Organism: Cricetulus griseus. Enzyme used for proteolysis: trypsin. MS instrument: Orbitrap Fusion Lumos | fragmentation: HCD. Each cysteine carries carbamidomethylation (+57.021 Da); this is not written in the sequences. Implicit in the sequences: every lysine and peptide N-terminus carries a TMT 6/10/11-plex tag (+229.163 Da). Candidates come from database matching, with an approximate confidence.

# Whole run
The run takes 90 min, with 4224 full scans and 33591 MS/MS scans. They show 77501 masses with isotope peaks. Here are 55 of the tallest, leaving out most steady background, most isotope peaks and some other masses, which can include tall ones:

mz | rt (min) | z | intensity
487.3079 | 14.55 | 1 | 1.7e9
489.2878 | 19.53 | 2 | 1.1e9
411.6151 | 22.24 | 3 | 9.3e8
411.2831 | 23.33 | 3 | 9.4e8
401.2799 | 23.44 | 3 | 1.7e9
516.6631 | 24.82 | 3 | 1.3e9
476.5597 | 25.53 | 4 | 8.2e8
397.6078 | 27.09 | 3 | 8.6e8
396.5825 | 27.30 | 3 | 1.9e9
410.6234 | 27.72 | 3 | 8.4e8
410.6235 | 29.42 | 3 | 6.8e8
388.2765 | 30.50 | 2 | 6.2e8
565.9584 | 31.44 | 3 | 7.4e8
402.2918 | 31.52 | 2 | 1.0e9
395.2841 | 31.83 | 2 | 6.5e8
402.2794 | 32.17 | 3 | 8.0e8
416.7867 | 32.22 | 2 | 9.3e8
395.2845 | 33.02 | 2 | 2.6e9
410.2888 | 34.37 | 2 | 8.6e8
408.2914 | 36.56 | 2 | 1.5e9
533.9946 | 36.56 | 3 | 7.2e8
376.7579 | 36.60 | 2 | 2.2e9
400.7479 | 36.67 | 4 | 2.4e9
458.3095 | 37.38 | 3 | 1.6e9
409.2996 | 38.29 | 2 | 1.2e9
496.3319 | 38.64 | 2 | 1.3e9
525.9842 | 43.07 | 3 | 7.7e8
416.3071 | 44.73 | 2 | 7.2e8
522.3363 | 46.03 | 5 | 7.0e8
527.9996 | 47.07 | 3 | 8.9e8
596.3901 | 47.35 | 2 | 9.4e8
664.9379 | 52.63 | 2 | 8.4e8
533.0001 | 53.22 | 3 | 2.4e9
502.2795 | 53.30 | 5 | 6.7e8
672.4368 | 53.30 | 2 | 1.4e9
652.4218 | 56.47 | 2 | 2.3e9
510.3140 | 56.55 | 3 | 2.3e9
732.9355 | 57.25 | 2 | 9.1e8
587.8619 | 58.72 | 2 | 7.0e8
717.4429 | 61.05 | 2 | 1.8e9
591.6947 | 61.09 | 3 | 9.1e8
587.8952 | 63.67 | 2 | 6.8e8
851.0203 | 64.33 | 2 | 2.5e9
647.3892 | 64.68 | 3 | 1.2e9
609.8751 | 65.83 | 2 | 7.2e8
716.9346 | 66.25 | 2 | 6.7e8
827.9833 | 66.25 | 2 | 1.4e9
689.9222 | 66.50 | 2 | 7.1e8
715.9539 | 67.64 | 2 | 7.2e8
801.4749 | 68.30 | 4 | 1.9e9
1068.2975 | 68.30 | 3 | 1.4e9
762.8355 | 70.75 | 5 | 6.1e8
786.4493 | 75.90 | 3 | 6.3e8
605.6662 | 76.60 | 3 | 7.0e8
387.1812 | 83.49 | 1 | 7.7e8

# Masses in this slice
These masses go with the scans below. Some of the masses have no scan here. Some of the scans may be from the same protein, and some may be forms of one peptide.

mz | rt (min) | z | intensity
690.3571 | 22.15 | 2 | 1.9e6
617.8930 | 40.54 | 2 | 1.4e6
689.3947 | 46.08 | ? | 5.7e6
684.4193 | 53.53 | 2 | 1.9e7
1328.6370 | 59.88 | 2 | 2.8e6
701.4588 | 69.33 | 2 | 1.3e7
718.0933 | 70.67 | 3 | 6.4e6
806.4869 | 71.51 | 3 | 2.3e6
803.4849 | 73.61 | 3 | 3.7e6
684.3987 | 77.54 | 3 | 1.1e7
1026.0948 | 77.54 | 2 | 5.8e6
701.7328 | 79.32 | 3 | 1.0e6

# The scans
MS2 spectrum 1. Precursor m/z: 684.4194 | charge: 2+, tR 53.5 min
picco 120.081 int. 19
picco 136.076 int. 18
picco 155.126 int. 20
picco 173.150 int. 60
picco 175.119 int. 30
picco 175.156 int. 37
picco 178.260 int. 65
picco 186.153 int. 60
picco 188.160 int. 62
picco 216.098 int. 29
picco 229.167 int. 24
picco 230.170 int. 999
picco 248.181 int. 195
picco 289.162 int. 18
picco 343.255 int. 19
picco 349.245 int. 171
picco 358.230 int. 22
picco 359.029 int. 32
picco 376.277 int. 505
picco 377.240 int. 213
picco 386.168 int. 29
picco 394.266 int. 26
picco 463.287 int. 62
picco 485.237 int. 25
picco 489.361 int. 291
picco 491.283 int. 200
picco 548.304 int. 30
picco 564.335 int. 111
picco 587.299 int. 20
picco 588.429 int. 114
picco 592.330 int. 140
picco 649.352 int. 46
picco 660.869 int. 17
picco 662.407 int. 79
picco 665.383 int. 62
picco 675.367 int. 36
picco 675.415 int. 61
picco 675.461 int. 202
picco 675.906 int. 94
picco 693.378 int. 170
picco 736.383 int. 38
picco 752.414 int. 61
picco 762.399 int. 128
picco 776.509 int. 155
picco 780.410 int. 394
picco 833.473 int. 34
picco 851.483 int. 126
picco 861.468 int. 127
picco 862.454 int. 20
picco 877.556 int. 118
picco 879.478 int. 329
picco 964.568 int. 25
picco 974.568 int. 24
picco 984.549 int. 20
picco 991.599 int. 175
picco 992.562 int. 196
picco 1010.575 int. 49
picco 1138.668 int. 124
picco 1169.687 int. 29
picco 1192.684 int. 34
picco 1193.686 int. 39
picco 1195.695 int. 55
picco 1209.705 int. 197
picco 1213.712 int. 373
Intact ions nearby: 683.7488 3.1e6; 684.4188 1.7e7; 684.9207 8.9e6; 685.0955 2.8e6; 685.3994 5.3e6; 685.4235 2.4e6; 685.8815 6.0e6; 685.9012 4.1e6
Best candidate: FNTTSVIK
Match confidence: very high
Ions assigned: 376.277 is y1+ | 489.361 is y2+ | 588.429 is y3+ | 675.461 is y4+ | 776.509 is y5+ | 877.556 is y6+ | 991.599 is y7+ | 377.240 is b1+ | 491.283 is b2+ | 592.330 is b3+ | 693.378 is b4+ | 780.410 is b5+ | 879.478 is b6+ | 992.562 is b7+ | 675.367 is b4-H2O+ | 762.399 is b5-H2O+ | 861.468 is b6-H2O+ | 862.454 is b6-NH3+ | 349.245 is a1+ | 463.287 is a2+ | 564.335 is a3+ | 665.383 is a4+ | 752.414 is a5+ | 851.483 is a6+ | 964.568 is a7+ | 675.415 is prec-H2O++ | 675.906 is prec-NH3++ | 216.098 is NT internal | 120.081 is immonium F | 230.170 is tag ion

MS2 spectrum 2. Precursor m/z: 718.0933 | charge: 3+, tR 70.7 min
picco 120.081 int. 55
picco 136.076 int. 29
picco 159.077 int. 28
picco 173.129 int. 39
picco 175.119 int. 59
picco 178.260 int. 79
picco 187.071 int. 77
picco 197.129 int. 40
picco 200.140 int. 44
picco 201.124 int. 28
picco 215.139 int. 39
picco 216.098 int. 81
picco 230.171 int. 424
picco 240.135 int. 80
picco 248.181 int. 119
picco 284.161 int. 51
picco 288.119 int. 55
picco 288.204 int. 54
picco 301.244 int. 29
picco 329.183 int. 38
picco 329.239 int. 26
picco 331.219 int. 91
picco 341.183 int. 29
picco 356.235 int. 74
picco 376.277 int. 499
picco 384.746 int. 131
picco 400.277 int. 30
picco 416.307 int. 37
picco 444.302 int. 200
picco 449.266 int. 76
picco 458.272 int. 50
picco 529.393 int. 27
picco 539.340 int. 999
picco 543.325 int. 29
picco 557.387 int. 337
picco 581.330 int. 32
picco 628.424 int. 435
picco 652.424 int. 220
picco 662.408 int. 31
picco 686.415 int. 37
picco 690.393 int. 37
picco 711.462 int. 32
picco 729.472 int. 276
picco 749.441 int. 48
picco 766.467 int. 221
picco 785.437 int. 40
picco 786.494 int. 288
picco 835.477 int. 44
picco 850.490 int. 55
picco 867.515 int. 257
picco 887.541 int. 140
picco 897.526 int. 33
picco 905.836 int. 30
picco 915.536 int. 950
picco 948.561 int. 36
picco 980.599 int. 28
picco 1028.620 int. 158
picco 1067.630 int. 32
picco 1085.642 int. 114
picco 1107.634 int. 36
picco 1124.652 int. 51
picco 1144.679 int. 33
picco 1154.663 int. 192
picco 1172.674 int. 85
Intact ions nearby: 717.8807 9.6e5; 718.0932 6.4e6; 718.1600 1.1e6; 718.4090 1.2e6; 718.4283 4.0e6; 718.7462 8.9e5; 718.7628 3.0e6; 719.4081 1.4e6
Best candidate: TILATGELGSLTNIYK
Match confidence: very high
Ions assigned: 376.277 is y1+ | 539.340 is y2+ | 652.424 is y3+ | 766.467 is y4+ | 867.515 is y5+ | 980.599 is y6+ | 1067.630 is y7+ | 1124.652 is y8+ | 331.219 is b1+ | 444.302 is b2+ | 557.387 is b3+ | 628.424 is b4+ | 729.472 is b5+ | 786.494 is b6+ | 915.536 is b7+ | 1028.620 is b8+ | 1085.642 is b9+ | 1172.674 is b10+ | 749.441 is y4-NH3+ | 850.490 is y5-NH3+ | 1107.634 is y8-NH3+ | 711.462 is b5-H2O+ | 897.526 is b7-H2O+ | 1154.663 is b10-H2O+ | 416.307 is a2+ | 529.393 is a3+ | 887.541 is a7+ | 1144.679 is a10+ | 159.077 is TG internal | 173.129 is SL-CO internal | 187.071 is GE internal | 197.129 is LT-H2O internal | 201.124 is SL internal | 215.139 is LT internal | 216.098 is TN internal | 288.119 is TGE internal | 329.183 is LTN internal | 136.076 is immonium Y | 230.171 is tag ion

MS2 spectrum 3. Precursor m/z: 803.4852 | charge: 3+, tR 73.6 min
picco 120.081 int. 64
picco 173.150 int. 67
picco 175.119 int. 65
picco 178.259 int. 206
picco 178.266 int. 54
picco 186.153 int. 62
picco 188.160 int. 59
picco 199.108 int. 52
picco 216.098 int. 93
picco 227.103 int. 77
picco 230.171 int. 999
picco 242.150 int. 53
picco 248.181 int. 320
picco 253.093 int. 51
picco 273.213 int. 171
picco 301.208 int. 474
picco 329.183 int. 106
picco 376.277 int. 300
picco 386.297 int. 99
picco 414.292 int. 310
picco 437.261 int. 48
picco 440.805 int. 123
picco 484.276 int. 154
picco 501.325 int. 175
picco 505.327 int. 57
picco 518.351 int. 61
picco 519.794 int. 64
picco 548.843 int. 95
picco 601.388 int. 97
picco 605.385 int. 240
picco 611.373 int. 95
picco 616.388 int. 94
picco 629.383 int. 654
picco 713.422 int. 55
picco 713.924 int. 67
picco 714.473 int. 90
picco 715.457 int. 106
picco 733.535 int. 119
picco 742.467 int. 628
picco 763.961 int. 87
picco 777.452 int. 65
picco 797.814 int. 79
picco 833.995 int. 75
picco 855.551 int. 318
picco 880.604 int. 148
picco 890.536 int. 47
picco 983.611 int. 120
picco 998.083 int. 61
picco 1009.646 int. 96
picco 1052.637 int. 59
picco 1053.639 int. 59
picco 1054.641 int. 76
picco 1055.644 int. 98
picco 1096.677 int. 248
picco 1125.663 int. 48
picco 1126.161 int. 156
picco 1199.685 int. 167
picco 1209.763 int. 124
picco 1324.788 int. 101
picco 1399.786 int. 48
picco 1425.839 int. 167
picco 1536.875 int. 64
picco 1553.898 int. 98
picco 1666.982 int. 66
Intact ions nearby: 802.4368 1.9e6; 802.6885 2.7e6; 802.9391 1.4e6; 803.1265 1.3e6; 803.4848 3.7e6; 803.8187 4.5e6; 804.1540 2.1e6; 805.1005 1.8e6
Best candidate: AISQLLQTDLSEFKK
Match confidence: very high
Ions assigned: 376.277 is y1+ | 733.535 is y2+ | 880.604 is y3+ | 440.805 is y3++ | 1009.646 is y4+ | 505.327 is y4++ | 1096.677 is y5+ | 548.843 is y5++ | 1209.763 is y6+ | 605.385 is y6++ | 1324.788 is y7+ | 1425.839 is y8+ | 713.422 is y8++ | 1553.898 is y9+ | 777.452 is y9++ | 1666.982 is y10+ | 833.995 is y10++ | 890.536 is y11++ | 998.083 is y13++ | 301.208 is b1+ | 414.292 is b2+ | 501.325 is b3+ | 629.383 is b4+ | 742.467 is b5+ | 855.551 is b6+ | 983.611 is b7+ | 1199.685 is b9+ | 1536.875 is y9-NH3+ | 611.373 is b4-H2O+ | 273.213 is a1+ | 386.297 is a2+ | 601.388 is a4+ | 714.473 is a5+ | 797.814 is prec-NH3+++ | 216.098 is SQ internal | 242.150 is QL internal | 329.183 is ISQ internal | 120.081 is immonium F | 230.171 is tag ion | 713.924 is y8++ isotope

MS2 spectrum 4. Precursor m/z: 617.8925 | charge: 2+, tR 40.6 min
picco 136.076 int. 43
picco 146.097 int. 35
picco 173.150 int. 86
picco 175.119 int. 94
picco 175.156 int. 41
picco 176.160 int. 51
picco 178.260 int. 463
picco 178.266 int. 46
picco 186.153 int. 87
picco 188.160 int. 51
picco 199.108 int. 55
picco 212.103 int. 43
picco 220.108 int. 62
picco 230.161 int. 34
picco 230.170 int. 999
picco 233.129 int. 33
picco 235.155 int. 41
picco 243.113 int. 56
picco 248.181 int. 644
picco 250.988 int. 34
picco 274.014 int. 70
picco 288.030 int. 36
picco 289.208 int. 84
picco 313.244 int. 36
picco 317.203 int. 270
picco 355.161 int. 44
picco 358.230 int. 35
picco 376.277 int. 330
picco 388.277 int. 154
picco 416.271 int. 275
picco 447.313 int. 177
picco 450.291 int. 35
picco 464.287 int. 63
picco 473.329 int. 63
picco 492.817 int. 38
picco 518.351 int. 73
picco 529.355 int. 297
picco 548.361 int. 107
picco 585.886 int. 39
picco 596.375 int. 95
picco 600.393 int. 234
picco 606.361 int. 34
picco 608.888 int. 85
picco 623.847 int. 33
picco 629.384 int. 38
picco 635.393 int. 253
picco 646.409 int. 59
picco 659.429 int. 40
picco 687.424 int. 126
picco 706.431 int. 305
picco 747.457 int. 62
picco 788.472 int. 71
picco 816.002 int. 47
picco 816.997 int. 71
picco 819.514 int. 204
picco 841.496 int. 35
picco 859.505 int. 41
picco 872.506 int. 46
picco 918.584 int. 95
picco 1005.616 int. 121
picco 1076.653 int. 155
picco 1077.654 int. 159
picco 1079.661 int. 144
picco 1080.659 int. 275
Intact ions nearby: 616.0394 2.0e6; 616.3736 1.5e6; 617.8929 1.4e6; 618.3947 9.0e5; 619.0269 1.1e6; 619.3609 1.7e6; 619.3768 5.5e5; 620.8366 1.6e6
Best candidate: SVLASTAK
Match confidence: very high
Ions assigned: 376.277 is y1+ | 447.313 is y2+ | 548.361 is y3+ | 635.393 is y4+ | 706.431 is y5+ | 819.514 is y6+ | 918.584 is y7+ | 317.203 is b1+ | 416.271 is b2+ | 529.355 is b3+ | 600.393 is b4+ | 687.424 is b5+ | 788.472 is b6+ | 859.505 is b7+ | 841.496 is b7-H2O+ | 289.208 is a1+ | 388.277 is a2+ | 659.429 is a5+ | 608.888 is prec-H2O++ | 230.170 is tag ion

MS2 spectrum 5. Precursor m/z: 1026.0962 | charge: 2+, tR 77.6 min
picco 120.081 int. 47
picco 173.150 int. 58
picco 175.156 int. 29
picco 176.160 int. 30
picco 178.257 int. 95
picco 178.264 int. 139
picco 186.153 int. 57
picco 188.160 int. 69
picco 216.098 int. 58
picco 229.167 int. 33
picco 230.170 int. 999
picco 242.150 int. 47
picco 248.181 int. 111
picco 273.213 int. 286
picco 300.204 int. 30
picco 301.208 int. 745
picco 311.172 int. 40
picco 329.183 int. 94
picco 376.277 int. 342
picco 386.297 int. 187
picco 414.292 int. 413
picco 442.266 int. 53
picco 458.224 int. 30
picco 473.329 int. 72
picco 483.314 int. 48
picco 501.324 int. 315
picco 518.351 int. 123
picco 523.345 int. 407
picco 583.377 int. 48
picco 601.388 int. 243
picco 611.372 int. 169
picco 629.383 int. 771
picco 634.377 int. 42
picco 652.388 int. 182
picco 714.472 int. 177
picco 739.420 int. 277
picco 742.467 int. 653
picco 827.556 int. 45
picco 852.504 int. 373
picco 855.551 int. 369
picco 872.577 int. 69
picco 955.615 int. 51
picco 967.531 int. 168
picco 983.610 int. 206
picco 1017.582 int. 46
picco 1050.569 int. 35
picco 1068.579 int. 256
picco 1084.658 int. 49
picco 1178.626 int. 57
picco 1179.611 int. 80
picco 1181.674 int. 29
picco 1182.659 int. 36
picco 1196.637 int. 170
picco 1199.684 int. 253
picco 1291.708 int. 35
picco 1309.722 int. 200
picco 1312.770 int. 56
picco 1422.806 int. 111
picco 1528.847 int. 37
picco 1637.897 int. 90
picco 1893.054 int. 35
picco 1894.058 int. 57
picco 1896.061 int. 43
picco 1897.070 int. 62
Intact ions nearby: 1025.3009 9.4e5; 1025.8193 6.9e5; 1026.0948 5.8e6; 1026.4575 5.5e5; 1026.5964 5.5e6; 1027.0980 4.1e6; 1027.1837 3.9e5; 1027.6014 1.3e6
Compared with scan 3, this peptide measures about 357.26 Da lighter. Shared peaks include that scan's b2+, b3+, b4+, b5+, b6+, b7+, b9+ and y1+. Shifted by that mass: scan 3's y3+ to 523.345 (y2+ here), y4+ to 652.388 (y3+ here), y5+ to 739.420 (y4+ here), y6+ to 852.504 (y5+ here), y7+ to 967.531 (y6+ here).
Best candidate: AISQLLQTDLSEFK
Match confidence: very high
Ions assigned: 376.277 is y1+ | 523.345 is y2+ | 652.388 is y3+ | 739.420 is y4+ | 852.504 is y5+ | 967.531 is y6+ | 1068.579 is y7+ | 1196.637 is y8+ | 1309.722 is y9+ | 1422.806 is y10+ | 1637.897 is y12+ | 301.208 is b1+ | 414.292 is b2+ | 501.324 is b3+ | 629.383 is b4+ | 742.467 is b5+ | 855.551 is b6+ | 983.610 is b7+ | 1084.658 is b8+ | 1199.684 is b9+ | 1312.770 is b10+ | 1528.847 is b12+ | 634.377 is y3-H2O+ | 1050.569 is y7-H2O+ | 1178.626 is y8-H2O+ | 1179.611 is y8-NH3+ | 1291.708 is y9-H2O+ | 483.314 is b3-H2O+ | 611.372 is b4-H2O+ | 1181.674 is b9-H2O+ | 1182.659 is b9-NH3+ | 273.213 is a1+ | 386.297 is a2+ | 473.329 is a3+ | 601.388 is a4+ | 714.472 is a5+ | 827.556 is a6+ | 955.615 is a7+ | 1017.582 is prec-NH3++ | 216.098 is SQ internal | 242.150 is QL internal | 311.172 is ISQ-H2O internal | 329.183 is ISQ internal | 442.266 is ISQL internal | 458.224 is LQTD internal | 120.081 is immonium F | 230.170 is tag ion

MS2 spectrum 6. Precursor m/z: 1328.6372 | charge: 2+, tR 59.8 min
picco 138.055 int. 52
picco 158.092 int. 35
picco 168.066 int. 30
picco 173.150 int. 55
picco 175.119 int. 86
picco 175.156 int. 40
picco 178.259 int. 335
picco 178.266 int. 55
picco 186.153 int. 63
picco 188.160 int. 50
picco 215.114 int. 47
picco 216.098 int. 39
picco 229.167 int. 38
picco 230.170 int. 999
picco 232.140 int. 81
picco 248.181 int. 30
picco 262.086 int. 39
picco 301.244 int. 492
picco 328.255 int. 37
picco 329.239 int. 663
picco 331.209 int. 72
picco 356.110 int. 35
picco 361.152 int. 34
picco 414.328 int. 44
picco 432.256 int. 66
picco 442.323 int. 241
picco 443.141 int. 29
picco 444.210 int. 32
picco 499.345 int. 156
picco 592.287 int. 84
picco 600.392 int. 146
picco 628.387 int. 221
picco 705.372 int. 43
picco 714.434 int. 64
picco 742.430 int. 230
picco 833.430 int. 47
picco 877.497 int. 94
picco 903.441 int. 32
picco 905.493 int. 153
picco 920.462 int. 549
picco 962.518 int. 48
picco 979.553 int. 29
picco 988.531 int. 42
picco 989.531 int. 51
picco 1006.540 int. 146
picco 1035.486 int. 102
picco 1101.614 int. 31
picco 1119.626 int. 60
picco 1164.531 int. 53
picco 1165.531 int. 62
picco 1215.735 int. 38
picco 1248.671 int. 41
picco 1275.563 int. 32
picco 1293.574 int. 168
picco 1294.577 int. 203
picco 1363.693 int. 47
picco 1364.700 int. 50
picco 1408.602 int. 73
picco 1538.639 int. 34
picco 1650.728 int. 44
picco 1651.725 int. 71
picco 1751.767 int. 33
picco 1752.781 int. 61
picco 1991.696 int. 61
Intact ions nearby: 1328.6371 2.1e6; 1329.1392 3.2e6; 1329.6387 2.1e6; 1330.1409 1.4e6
Best candidate: VLGENYTLEDEEDSQICTVGR
Match confidence: very high
Ions assigned: 175.119 is y1+ | 232.140 is y2+ | 331.209 is y3+ | 432.256 is y4+ | 592.287 is y5+ | 705.372 is y6+ | 833.430 is y7+ | 920.462 is y8+ | 1035.486 is y9+ | 1164.531 is y10+ | 1293.574 is y11+ | 1408.602 is y12+ | 1650.728 is y14+ | 1751.767 is y15+ | 329.239 is b1+ | 442.323 is b2+ | 499.345 is b3+ | 628.387 is b4+ | 742.430 is b5+ | 905.493 is b6+ | 1006.540 is b7+ | 1119.626 is b8+ | 1248.671 is b9+ | 1363.693 is b10+ | 158.092 is y1-NH3+ | 215.114 is y2-NH3+ | 903.441 is y8-NH3+ | 1275.563 is y11-H2O+ | 988.531 is b7-H2O+ | 1101.614 is b8-H2O+ | 301.244 is a1+ | 414.328 is a2+ | 600.392 is a4+ | 714.434 is a5+ | 877.497 is a6+ | 216.098 is SQ internal | 262.086 is CT internal | 361.152 is CTV internal | 444.210 is DSQI internal | 230.170 is tag ion | 989.531 is b7-H2O+ isotope | 1165.531 is y10+ isotope | 1294.577 is y11+ isotope | 1364.700 is b10+ isotope | 1651.725 is y14+ isotope | 1752.781 is y15+ isotope

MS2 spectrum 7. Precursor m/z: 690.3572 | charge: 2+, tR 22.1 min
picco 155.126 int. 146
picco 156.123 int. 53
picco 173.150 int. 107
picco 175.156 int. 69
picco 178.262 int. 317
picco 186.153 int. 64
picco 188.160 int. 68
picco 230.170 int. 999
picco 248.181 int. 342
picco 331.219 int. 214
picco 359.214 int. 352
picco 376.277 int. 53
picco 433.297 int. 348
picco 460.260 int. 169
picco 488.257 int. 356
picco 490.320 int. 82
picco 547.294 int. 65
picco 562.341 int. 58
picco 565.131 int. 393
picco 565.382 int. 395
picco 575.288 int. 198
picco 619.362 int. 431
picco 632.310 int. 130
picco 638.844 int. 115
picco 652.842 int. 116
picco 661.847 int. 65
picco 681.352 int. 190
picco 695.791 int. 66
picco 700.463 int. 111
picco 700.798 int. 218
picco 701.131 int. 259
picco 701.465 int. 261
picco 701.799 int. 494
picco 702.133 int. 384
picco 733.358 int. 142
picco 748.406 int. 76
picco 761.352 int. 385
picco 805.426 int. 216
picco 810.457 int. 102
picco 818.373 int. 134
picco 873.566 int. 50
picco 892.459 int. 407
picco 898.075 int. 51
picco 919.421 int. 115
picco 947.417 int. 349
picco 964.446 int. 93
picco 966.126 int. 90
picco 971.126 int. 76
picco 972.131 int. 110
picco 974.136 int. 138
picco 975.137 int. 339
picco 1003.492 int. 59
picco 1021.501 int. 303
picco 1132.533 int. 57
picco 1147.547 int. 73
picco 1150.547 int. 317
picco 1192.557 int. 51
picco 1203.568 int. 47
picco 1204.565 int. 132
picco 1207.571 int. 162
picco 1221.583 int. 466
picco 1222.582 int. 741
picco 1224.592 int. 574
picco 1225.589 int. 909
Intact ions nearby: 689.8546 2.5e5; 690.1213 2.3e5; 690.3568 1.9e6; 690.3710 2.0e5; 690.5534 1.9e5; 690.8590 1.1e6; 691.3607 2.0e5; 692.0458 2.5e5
Best candidate: EESGEGEKG
Match confidence: very high
Ions assigned: 433.297 is y2+ | 562.341 is y3+ | 619.362 is y4+ | 748.406 is y5+ | 805.426 is y6+ | 892.459 is y7+ | 1021.501 is y8+ | 359.214 is b1+ | 488.257 is b2+ | 575.288 is b3+ | 632.310 is b4+ | 761.352 is b5+ | 818.373 is b6+ | 947.417 is b7+ | 652.842 is b8++ | 1003.492 is y8-H2O+ | 331.219 is a1+ | 460.260 is a2+ | 547.294 is a3+ | 733.358 is a5+ | 919.421 is a7+ | 681.352 is prec-H2O++ | 230.170 is tag ion

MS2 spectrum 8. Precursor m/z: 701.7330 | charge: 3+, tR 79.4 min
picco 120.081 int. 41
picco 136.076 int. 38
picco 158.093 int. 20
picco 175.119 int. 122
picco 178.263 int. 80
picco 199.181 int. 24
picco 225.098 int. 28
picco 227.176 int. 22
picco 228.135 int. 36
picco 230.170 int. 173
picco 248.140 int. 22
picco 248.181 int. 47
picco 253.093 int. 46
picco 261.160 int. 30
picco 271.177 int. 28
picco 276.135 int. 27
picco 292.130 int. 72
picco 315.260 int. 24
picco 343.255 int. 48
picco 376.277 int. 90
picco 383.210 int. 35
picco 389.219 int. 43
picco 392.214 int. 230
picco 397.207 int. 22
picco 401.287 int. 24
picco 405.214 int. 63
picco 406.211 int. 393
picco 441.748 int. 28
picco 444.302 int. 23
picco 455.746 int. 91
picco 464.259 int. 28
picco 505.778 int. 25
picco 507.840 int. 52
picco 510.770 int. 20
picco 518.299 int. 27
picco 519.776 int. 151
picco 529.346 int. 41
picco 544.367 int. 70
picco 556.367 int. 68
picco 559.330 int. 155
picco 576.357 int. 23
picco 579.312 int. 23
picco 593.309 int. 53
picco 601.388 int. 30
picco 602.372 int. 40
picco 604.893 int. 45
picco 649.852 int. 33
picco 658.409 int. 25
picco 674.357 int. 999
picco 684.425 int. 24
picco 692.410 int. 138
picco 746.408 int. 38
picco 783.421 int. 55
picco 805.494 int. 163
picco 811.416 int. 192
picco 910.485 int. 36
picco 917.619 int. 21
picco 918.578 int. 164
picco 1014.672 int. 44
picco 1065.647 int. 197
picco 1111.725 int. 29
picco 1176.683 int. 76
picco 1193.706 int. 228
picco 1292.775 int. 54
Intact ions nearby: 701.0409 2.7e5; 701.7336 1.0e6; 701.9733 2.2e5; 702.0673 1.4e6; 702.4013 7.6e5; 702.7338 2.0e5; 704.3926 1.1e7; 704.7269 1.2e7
Best candidate: LTDDHVQFLIYQILR
Match confidence: very high
Ions assigned: 175.119 is y1+ | 401.287 is y3+ | 529.346 is y4+ | 692.410 is y5+ | 805.494 is y6+ | 918.578 is y7+ | 1065.647 is y8+ | 1193.706 is y9+ | 1292.775 is y10+ | 343.255 is b1+ | 444.302 is b2+ | 559.330 is b3+ | 674.357 is b4+ | 811.416 is b5+ | 406.211 is b5++ | 910.485 is b6+ | 455.746 is b6++ | 519.776 is b7++ | 593.309 is b8++ | 649.852 is b9++ | 158.093 is y1-NH3+ | 271.177 is y2-NH3+ | 1176.683 is y9-NH3+ | 397.207 is b5-H2O++ | 510.770 is b7-H2O++ | 315.260 is a1+ | 783.421 is a5+ | 199.181 is LI-CO internal | 225.098 is DH-CO internal | 227.176 is LI internal | 228.135 is VQ internal | 248.140 is QF-CO internal | 253.093 is DH internal | 261.160 is FL internal | 276.135 is QF internal | 292.130 is YQ internal | 389.219 is QFL internal | 405.214 is IYQ internal | 518.299 is LIYQ internal | 120.081 is immonium F | 136.076 is immonium Y | 230.170 is tag ion

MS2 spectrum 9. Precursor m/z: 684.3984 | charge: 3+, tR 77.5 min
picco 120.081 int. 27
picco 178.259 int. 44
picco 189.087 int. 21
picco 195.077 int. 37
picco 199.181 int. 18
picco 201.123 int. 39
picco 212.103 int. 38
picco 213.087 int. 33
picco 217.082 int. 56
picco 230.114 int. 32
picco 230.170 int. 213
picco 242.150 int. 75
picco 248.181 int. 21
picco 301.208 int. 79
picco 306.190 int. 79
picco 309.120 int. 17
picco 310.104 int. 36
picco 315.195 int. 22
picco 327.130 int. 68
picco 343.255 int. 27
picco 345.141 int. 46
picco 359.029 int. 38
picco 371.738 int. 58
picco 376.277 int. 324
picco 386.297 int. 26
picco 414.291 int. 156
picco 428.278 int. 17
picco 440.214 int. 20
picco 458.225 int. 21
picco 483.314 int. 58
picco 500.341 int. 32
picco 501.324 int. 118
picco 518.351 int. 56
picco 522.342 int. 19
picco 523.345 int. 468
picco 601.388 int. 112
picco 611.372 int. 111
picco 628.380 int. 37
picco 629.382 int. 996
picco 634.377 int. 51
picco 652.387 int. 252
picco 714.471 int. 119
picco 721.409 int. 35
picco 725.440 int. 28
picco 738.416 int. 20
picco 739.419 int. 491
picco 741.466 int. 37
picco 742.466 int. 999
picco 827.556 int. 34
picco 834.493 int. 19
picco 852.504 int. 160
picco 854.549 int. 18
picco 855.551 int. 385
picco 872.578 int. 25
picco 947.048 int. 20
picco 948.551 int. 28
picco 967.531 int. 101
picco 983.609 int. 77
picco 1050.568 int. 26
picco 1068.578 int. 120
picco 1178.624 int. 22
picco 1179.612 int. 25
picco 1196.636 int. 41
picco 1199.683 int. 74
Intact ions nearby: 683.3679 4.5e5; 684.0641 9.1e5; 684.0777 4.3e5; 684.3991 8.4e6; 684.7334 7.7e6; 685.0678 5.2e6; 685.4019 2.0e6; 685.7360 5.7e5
The same neutral mass as scan 5, in a different charge state and at about the same time. Shared peaks include scan 5's y1+, y2+, y3+, y4+, y5+, y6+, y7+ and y8+.
Best candidate: AISQLLQTDLSEFK
Match confidence: very high
Ions assigned: 376.277 is y1+ | 523.345 is y2+ | 652.387 is y3+ | 739.419 is y4+ | 852.504 is y5+ | 967.531 is y6+ | 1068.578 is y7+ | 1196.636 is y8+ | 301.208 is b1+ | 414.291 is b2+ | 501.324 is b3+ | 629.382 is b4+ | 742.466 is b5+ | 855.551 is b6+ | 983.609 is b7+ | 1199.683 is b9+ | 634.377 is y3-H2O+ | 721.409 is y4-H2O+ | 834.493 is y5-H2O+ | 1050.568 is y7-H2O+ | 1178.624 is y8-H2O+ | 1179.612 is y8-NH3+ | 483.314 is b3-H2O+ | 611.372 is b4-H2O+ | 725.440 is b5-NH3+ | 386.297 is a2+ | 601.388 is a4+ | 714.471 is a5+ | 827.556 is a6+ | 189.087 is TD-CO internal | 201.123 is IS internal | 212.103 is QT-H2O internal | 217.082 is TD internal | 230.114 is QT internal | 242.150 is QL internal | 327.130 is QTD-H2O internal | 345.141 is QTD internal | 458.225 is LQTD internal | 120.081 is immonium F | 230.170 is tag ion

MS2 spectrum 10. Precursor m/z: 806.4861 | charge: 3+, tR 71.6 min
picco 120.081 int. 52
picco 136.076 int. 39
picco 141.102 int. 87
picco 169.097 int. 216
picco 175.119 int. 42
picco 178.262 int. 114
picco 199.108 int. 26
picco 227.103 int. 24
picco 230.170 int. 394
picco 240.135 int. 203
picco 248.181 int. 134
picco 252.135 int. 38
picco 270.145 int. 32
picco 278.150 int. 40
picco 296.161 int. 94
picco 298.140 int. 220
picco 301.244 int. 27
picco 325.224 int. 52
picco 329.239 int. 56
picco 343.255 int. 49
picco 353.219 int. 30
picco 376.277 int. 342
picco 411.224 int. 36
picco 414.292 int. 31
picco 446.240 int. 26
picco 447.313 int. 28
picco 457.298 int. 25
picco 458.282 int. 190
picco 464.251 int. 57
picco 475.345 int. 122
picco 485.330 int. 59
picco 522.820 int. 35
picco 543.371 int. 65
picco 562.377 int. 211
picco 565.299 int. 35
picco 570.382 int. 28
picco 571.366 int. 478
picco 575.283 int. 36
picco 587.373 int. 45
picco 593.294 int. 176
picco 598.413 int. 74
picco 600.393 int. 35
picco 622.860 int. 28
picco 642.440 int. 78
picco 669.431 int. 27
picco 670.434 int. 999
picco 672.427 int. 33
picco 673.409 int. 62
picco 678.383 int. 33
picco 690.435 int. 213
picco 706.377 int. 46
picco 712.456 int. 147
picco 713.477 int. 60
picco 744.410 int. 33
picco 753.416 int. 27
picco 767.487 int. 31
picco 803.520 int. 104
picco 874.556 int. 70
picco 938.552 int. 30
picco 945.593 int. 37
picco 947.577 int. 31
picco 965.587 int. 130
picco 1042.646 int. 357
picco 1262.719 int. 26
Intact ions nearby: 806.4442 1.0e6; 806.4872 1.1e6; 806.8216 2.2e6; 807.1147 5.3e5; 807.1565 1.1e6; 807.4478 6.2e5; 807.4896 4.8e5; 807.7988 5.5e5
Best candidate: VELVPPTPAEIPAAIQSVK
Match confidence: very high
Ions assigned: 376.277 is y1+ | 475.345 is y2+ | 562.377 is y3+ | 690.435 is y4+ | 803.520 is y5+ | 874.556 is y6+ | 945.593 is y7+ | 1042.646 is y8+ | 329.239 is b1+ | 458.282 is b2+ | 571.366 is b3+ | 670.434 is b4+ | 767.487 is b5+ | 965.587 is b7+ | 1262.719 is b10+ | 672.427 is y4-H2O+ | 673.409 is y4-NH3+ | 947.577 is b7-H2O+ | 301.244 is a1+ | 543.371 is a3+ | 642.440 is a4+ | 141.102 is PA-CO internal | 169.097 is PA internal | 199.108 is PT internal | 240.135 is PAA internal | 252.135 is TPA-H2O internal | 270.145 is TPA internal | 278.150 is PPT-H2O internal | 296.161 is PPT internal | 298.140 is PAE internal | 353.219 is IPAA internal | 411.224 is PAEI internal | 464.251 is PPTPA internal | 593.294 is PPTPAE internal | 230.170 is tag ion

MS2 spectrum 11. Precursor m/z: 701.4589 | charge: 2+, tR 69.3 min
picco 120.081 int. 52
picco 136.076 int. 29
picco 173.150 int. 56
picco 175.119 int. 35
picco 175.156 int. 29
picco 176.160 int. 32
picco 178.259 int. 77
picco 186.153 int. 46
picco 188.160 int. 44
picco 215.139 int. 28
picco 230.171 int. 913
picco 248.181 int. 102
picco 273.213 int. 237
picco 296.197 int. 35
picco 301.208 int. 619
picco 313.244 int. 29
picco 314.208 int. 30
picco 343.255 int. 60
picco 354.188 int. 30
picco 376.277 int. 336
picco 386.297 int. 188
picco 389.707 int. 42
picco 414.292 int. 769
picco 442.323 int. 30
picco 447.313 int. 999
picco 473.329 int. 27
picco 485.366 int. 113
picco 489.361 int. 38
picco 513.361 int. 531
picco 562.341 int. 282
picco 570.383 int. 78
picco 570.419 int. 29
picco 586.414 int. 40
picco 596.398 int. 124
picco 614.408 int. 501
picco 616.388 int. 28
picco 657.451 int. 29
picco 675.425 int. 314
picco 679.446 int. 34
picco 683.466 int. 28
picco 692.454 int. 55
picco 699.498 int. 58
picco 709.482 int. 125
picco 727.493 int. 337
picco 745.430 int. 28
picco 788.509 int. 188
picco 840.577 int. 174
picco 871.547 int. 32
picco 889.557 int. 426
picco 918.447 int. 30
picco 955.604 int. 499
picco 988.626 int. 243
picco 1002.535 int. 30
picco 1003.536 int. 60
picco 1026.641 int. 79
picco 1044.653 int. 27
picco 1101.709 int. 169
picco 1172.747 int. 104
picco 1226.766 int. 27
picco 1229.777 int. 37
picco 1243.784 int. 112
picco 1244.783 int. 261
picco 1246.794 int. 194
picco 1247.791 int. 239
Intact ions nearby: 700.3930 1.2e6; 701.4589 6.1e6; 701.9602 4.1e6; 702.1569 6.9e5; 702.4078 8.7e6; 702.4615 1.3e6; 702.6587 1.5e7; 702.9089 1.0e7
Best candidate: ALVTLLDAK
Match confidence: very high
Ions assigned: 376.277 is y1+ | 447.313 is y2+ | 562.341 is y3+ | 675.425 is y4+ | 788.509 is y5+ | 889.557 is y6+ | 988.626 is y7+ | 1101.709 is y8+ | 301.208 is b1+ | 414.292 is b2+ | 513.361 is b3+ | 614.408 is b4+ | 727.493 is b5+ | 840.577 is b6+ | 955.604 is b7+ | 1026.641 is b8+ | 871.547 is y6-H2O+ | 596.398 is b4-H2O+ | 709.482 is b5-H2O+ | 273.213 is a1+ | 386.297 is a2+ | 485.366 is a3+ | 586.414 is a4+ | 699.498 is a5+ | 692.454 is prec-H2O++ | 215.139 is TL internal | 296.197 is LVT-H2O internal | 314.208 is LVT internal | 230.171 is tag ion

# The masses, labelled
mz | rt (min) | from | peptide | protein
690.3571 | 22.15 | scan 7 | EESGEGEKG | Mideas
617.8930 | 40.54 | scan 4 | SVLASTAK | Mideas
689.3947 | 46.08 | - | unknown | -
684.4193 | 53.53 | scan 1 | FNTTSVIK | Eftud2
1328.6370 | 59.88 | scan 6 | VLGENYTLEDEEDSQICTVGR | Eftud2
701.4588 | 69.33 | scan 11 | ALVTLLDAK | Ppm1f
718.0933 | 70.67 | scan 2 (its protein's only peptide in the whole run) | TILATGELGSLTNIYK | Deoxyribose-phosphate aldolase (G3H9Z3) (rests on one peptide)
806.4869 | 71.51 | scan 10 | VELVPPTPAEIPAAIQSVK | Histone-lysine N-methyltransferase 2A (A0A061I640)
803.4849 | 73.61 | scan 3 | AISQLLQTDLSEFKK | Ppm1f
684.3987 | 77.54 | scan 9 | AISQLLQTDLSEFK | Ppm1f
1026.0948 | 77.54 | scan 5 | AISQLLQTDLSEFK | Ppm1f
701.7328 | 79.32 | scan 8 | LTDDHVQFLIYQILR | mitogen-activated protein kinase (A0A061IN33)

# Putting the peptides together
- Scans 1 and 6: 2 peptides of 116 kDa U5 small nuclear ribonucleoprotein component (Eftud2, G3HLL4). These scans cover residues 509-529 and 582-589 of its 972 residues.
- Scans 3, 5, 9 and 11: 3 peptides of Protein phosphatase 1F (Ppm1f, G3HFY1). These scans cover residues 82-96 and 109-117 of its 448 residues.
- Scans 4 and 7: 2 peptides of Mitotic deacetylase associated SANT domain protein (Mideas, A0A061I375). These scans cover residues 480-487 and 1072-1080 of its 1080 residues.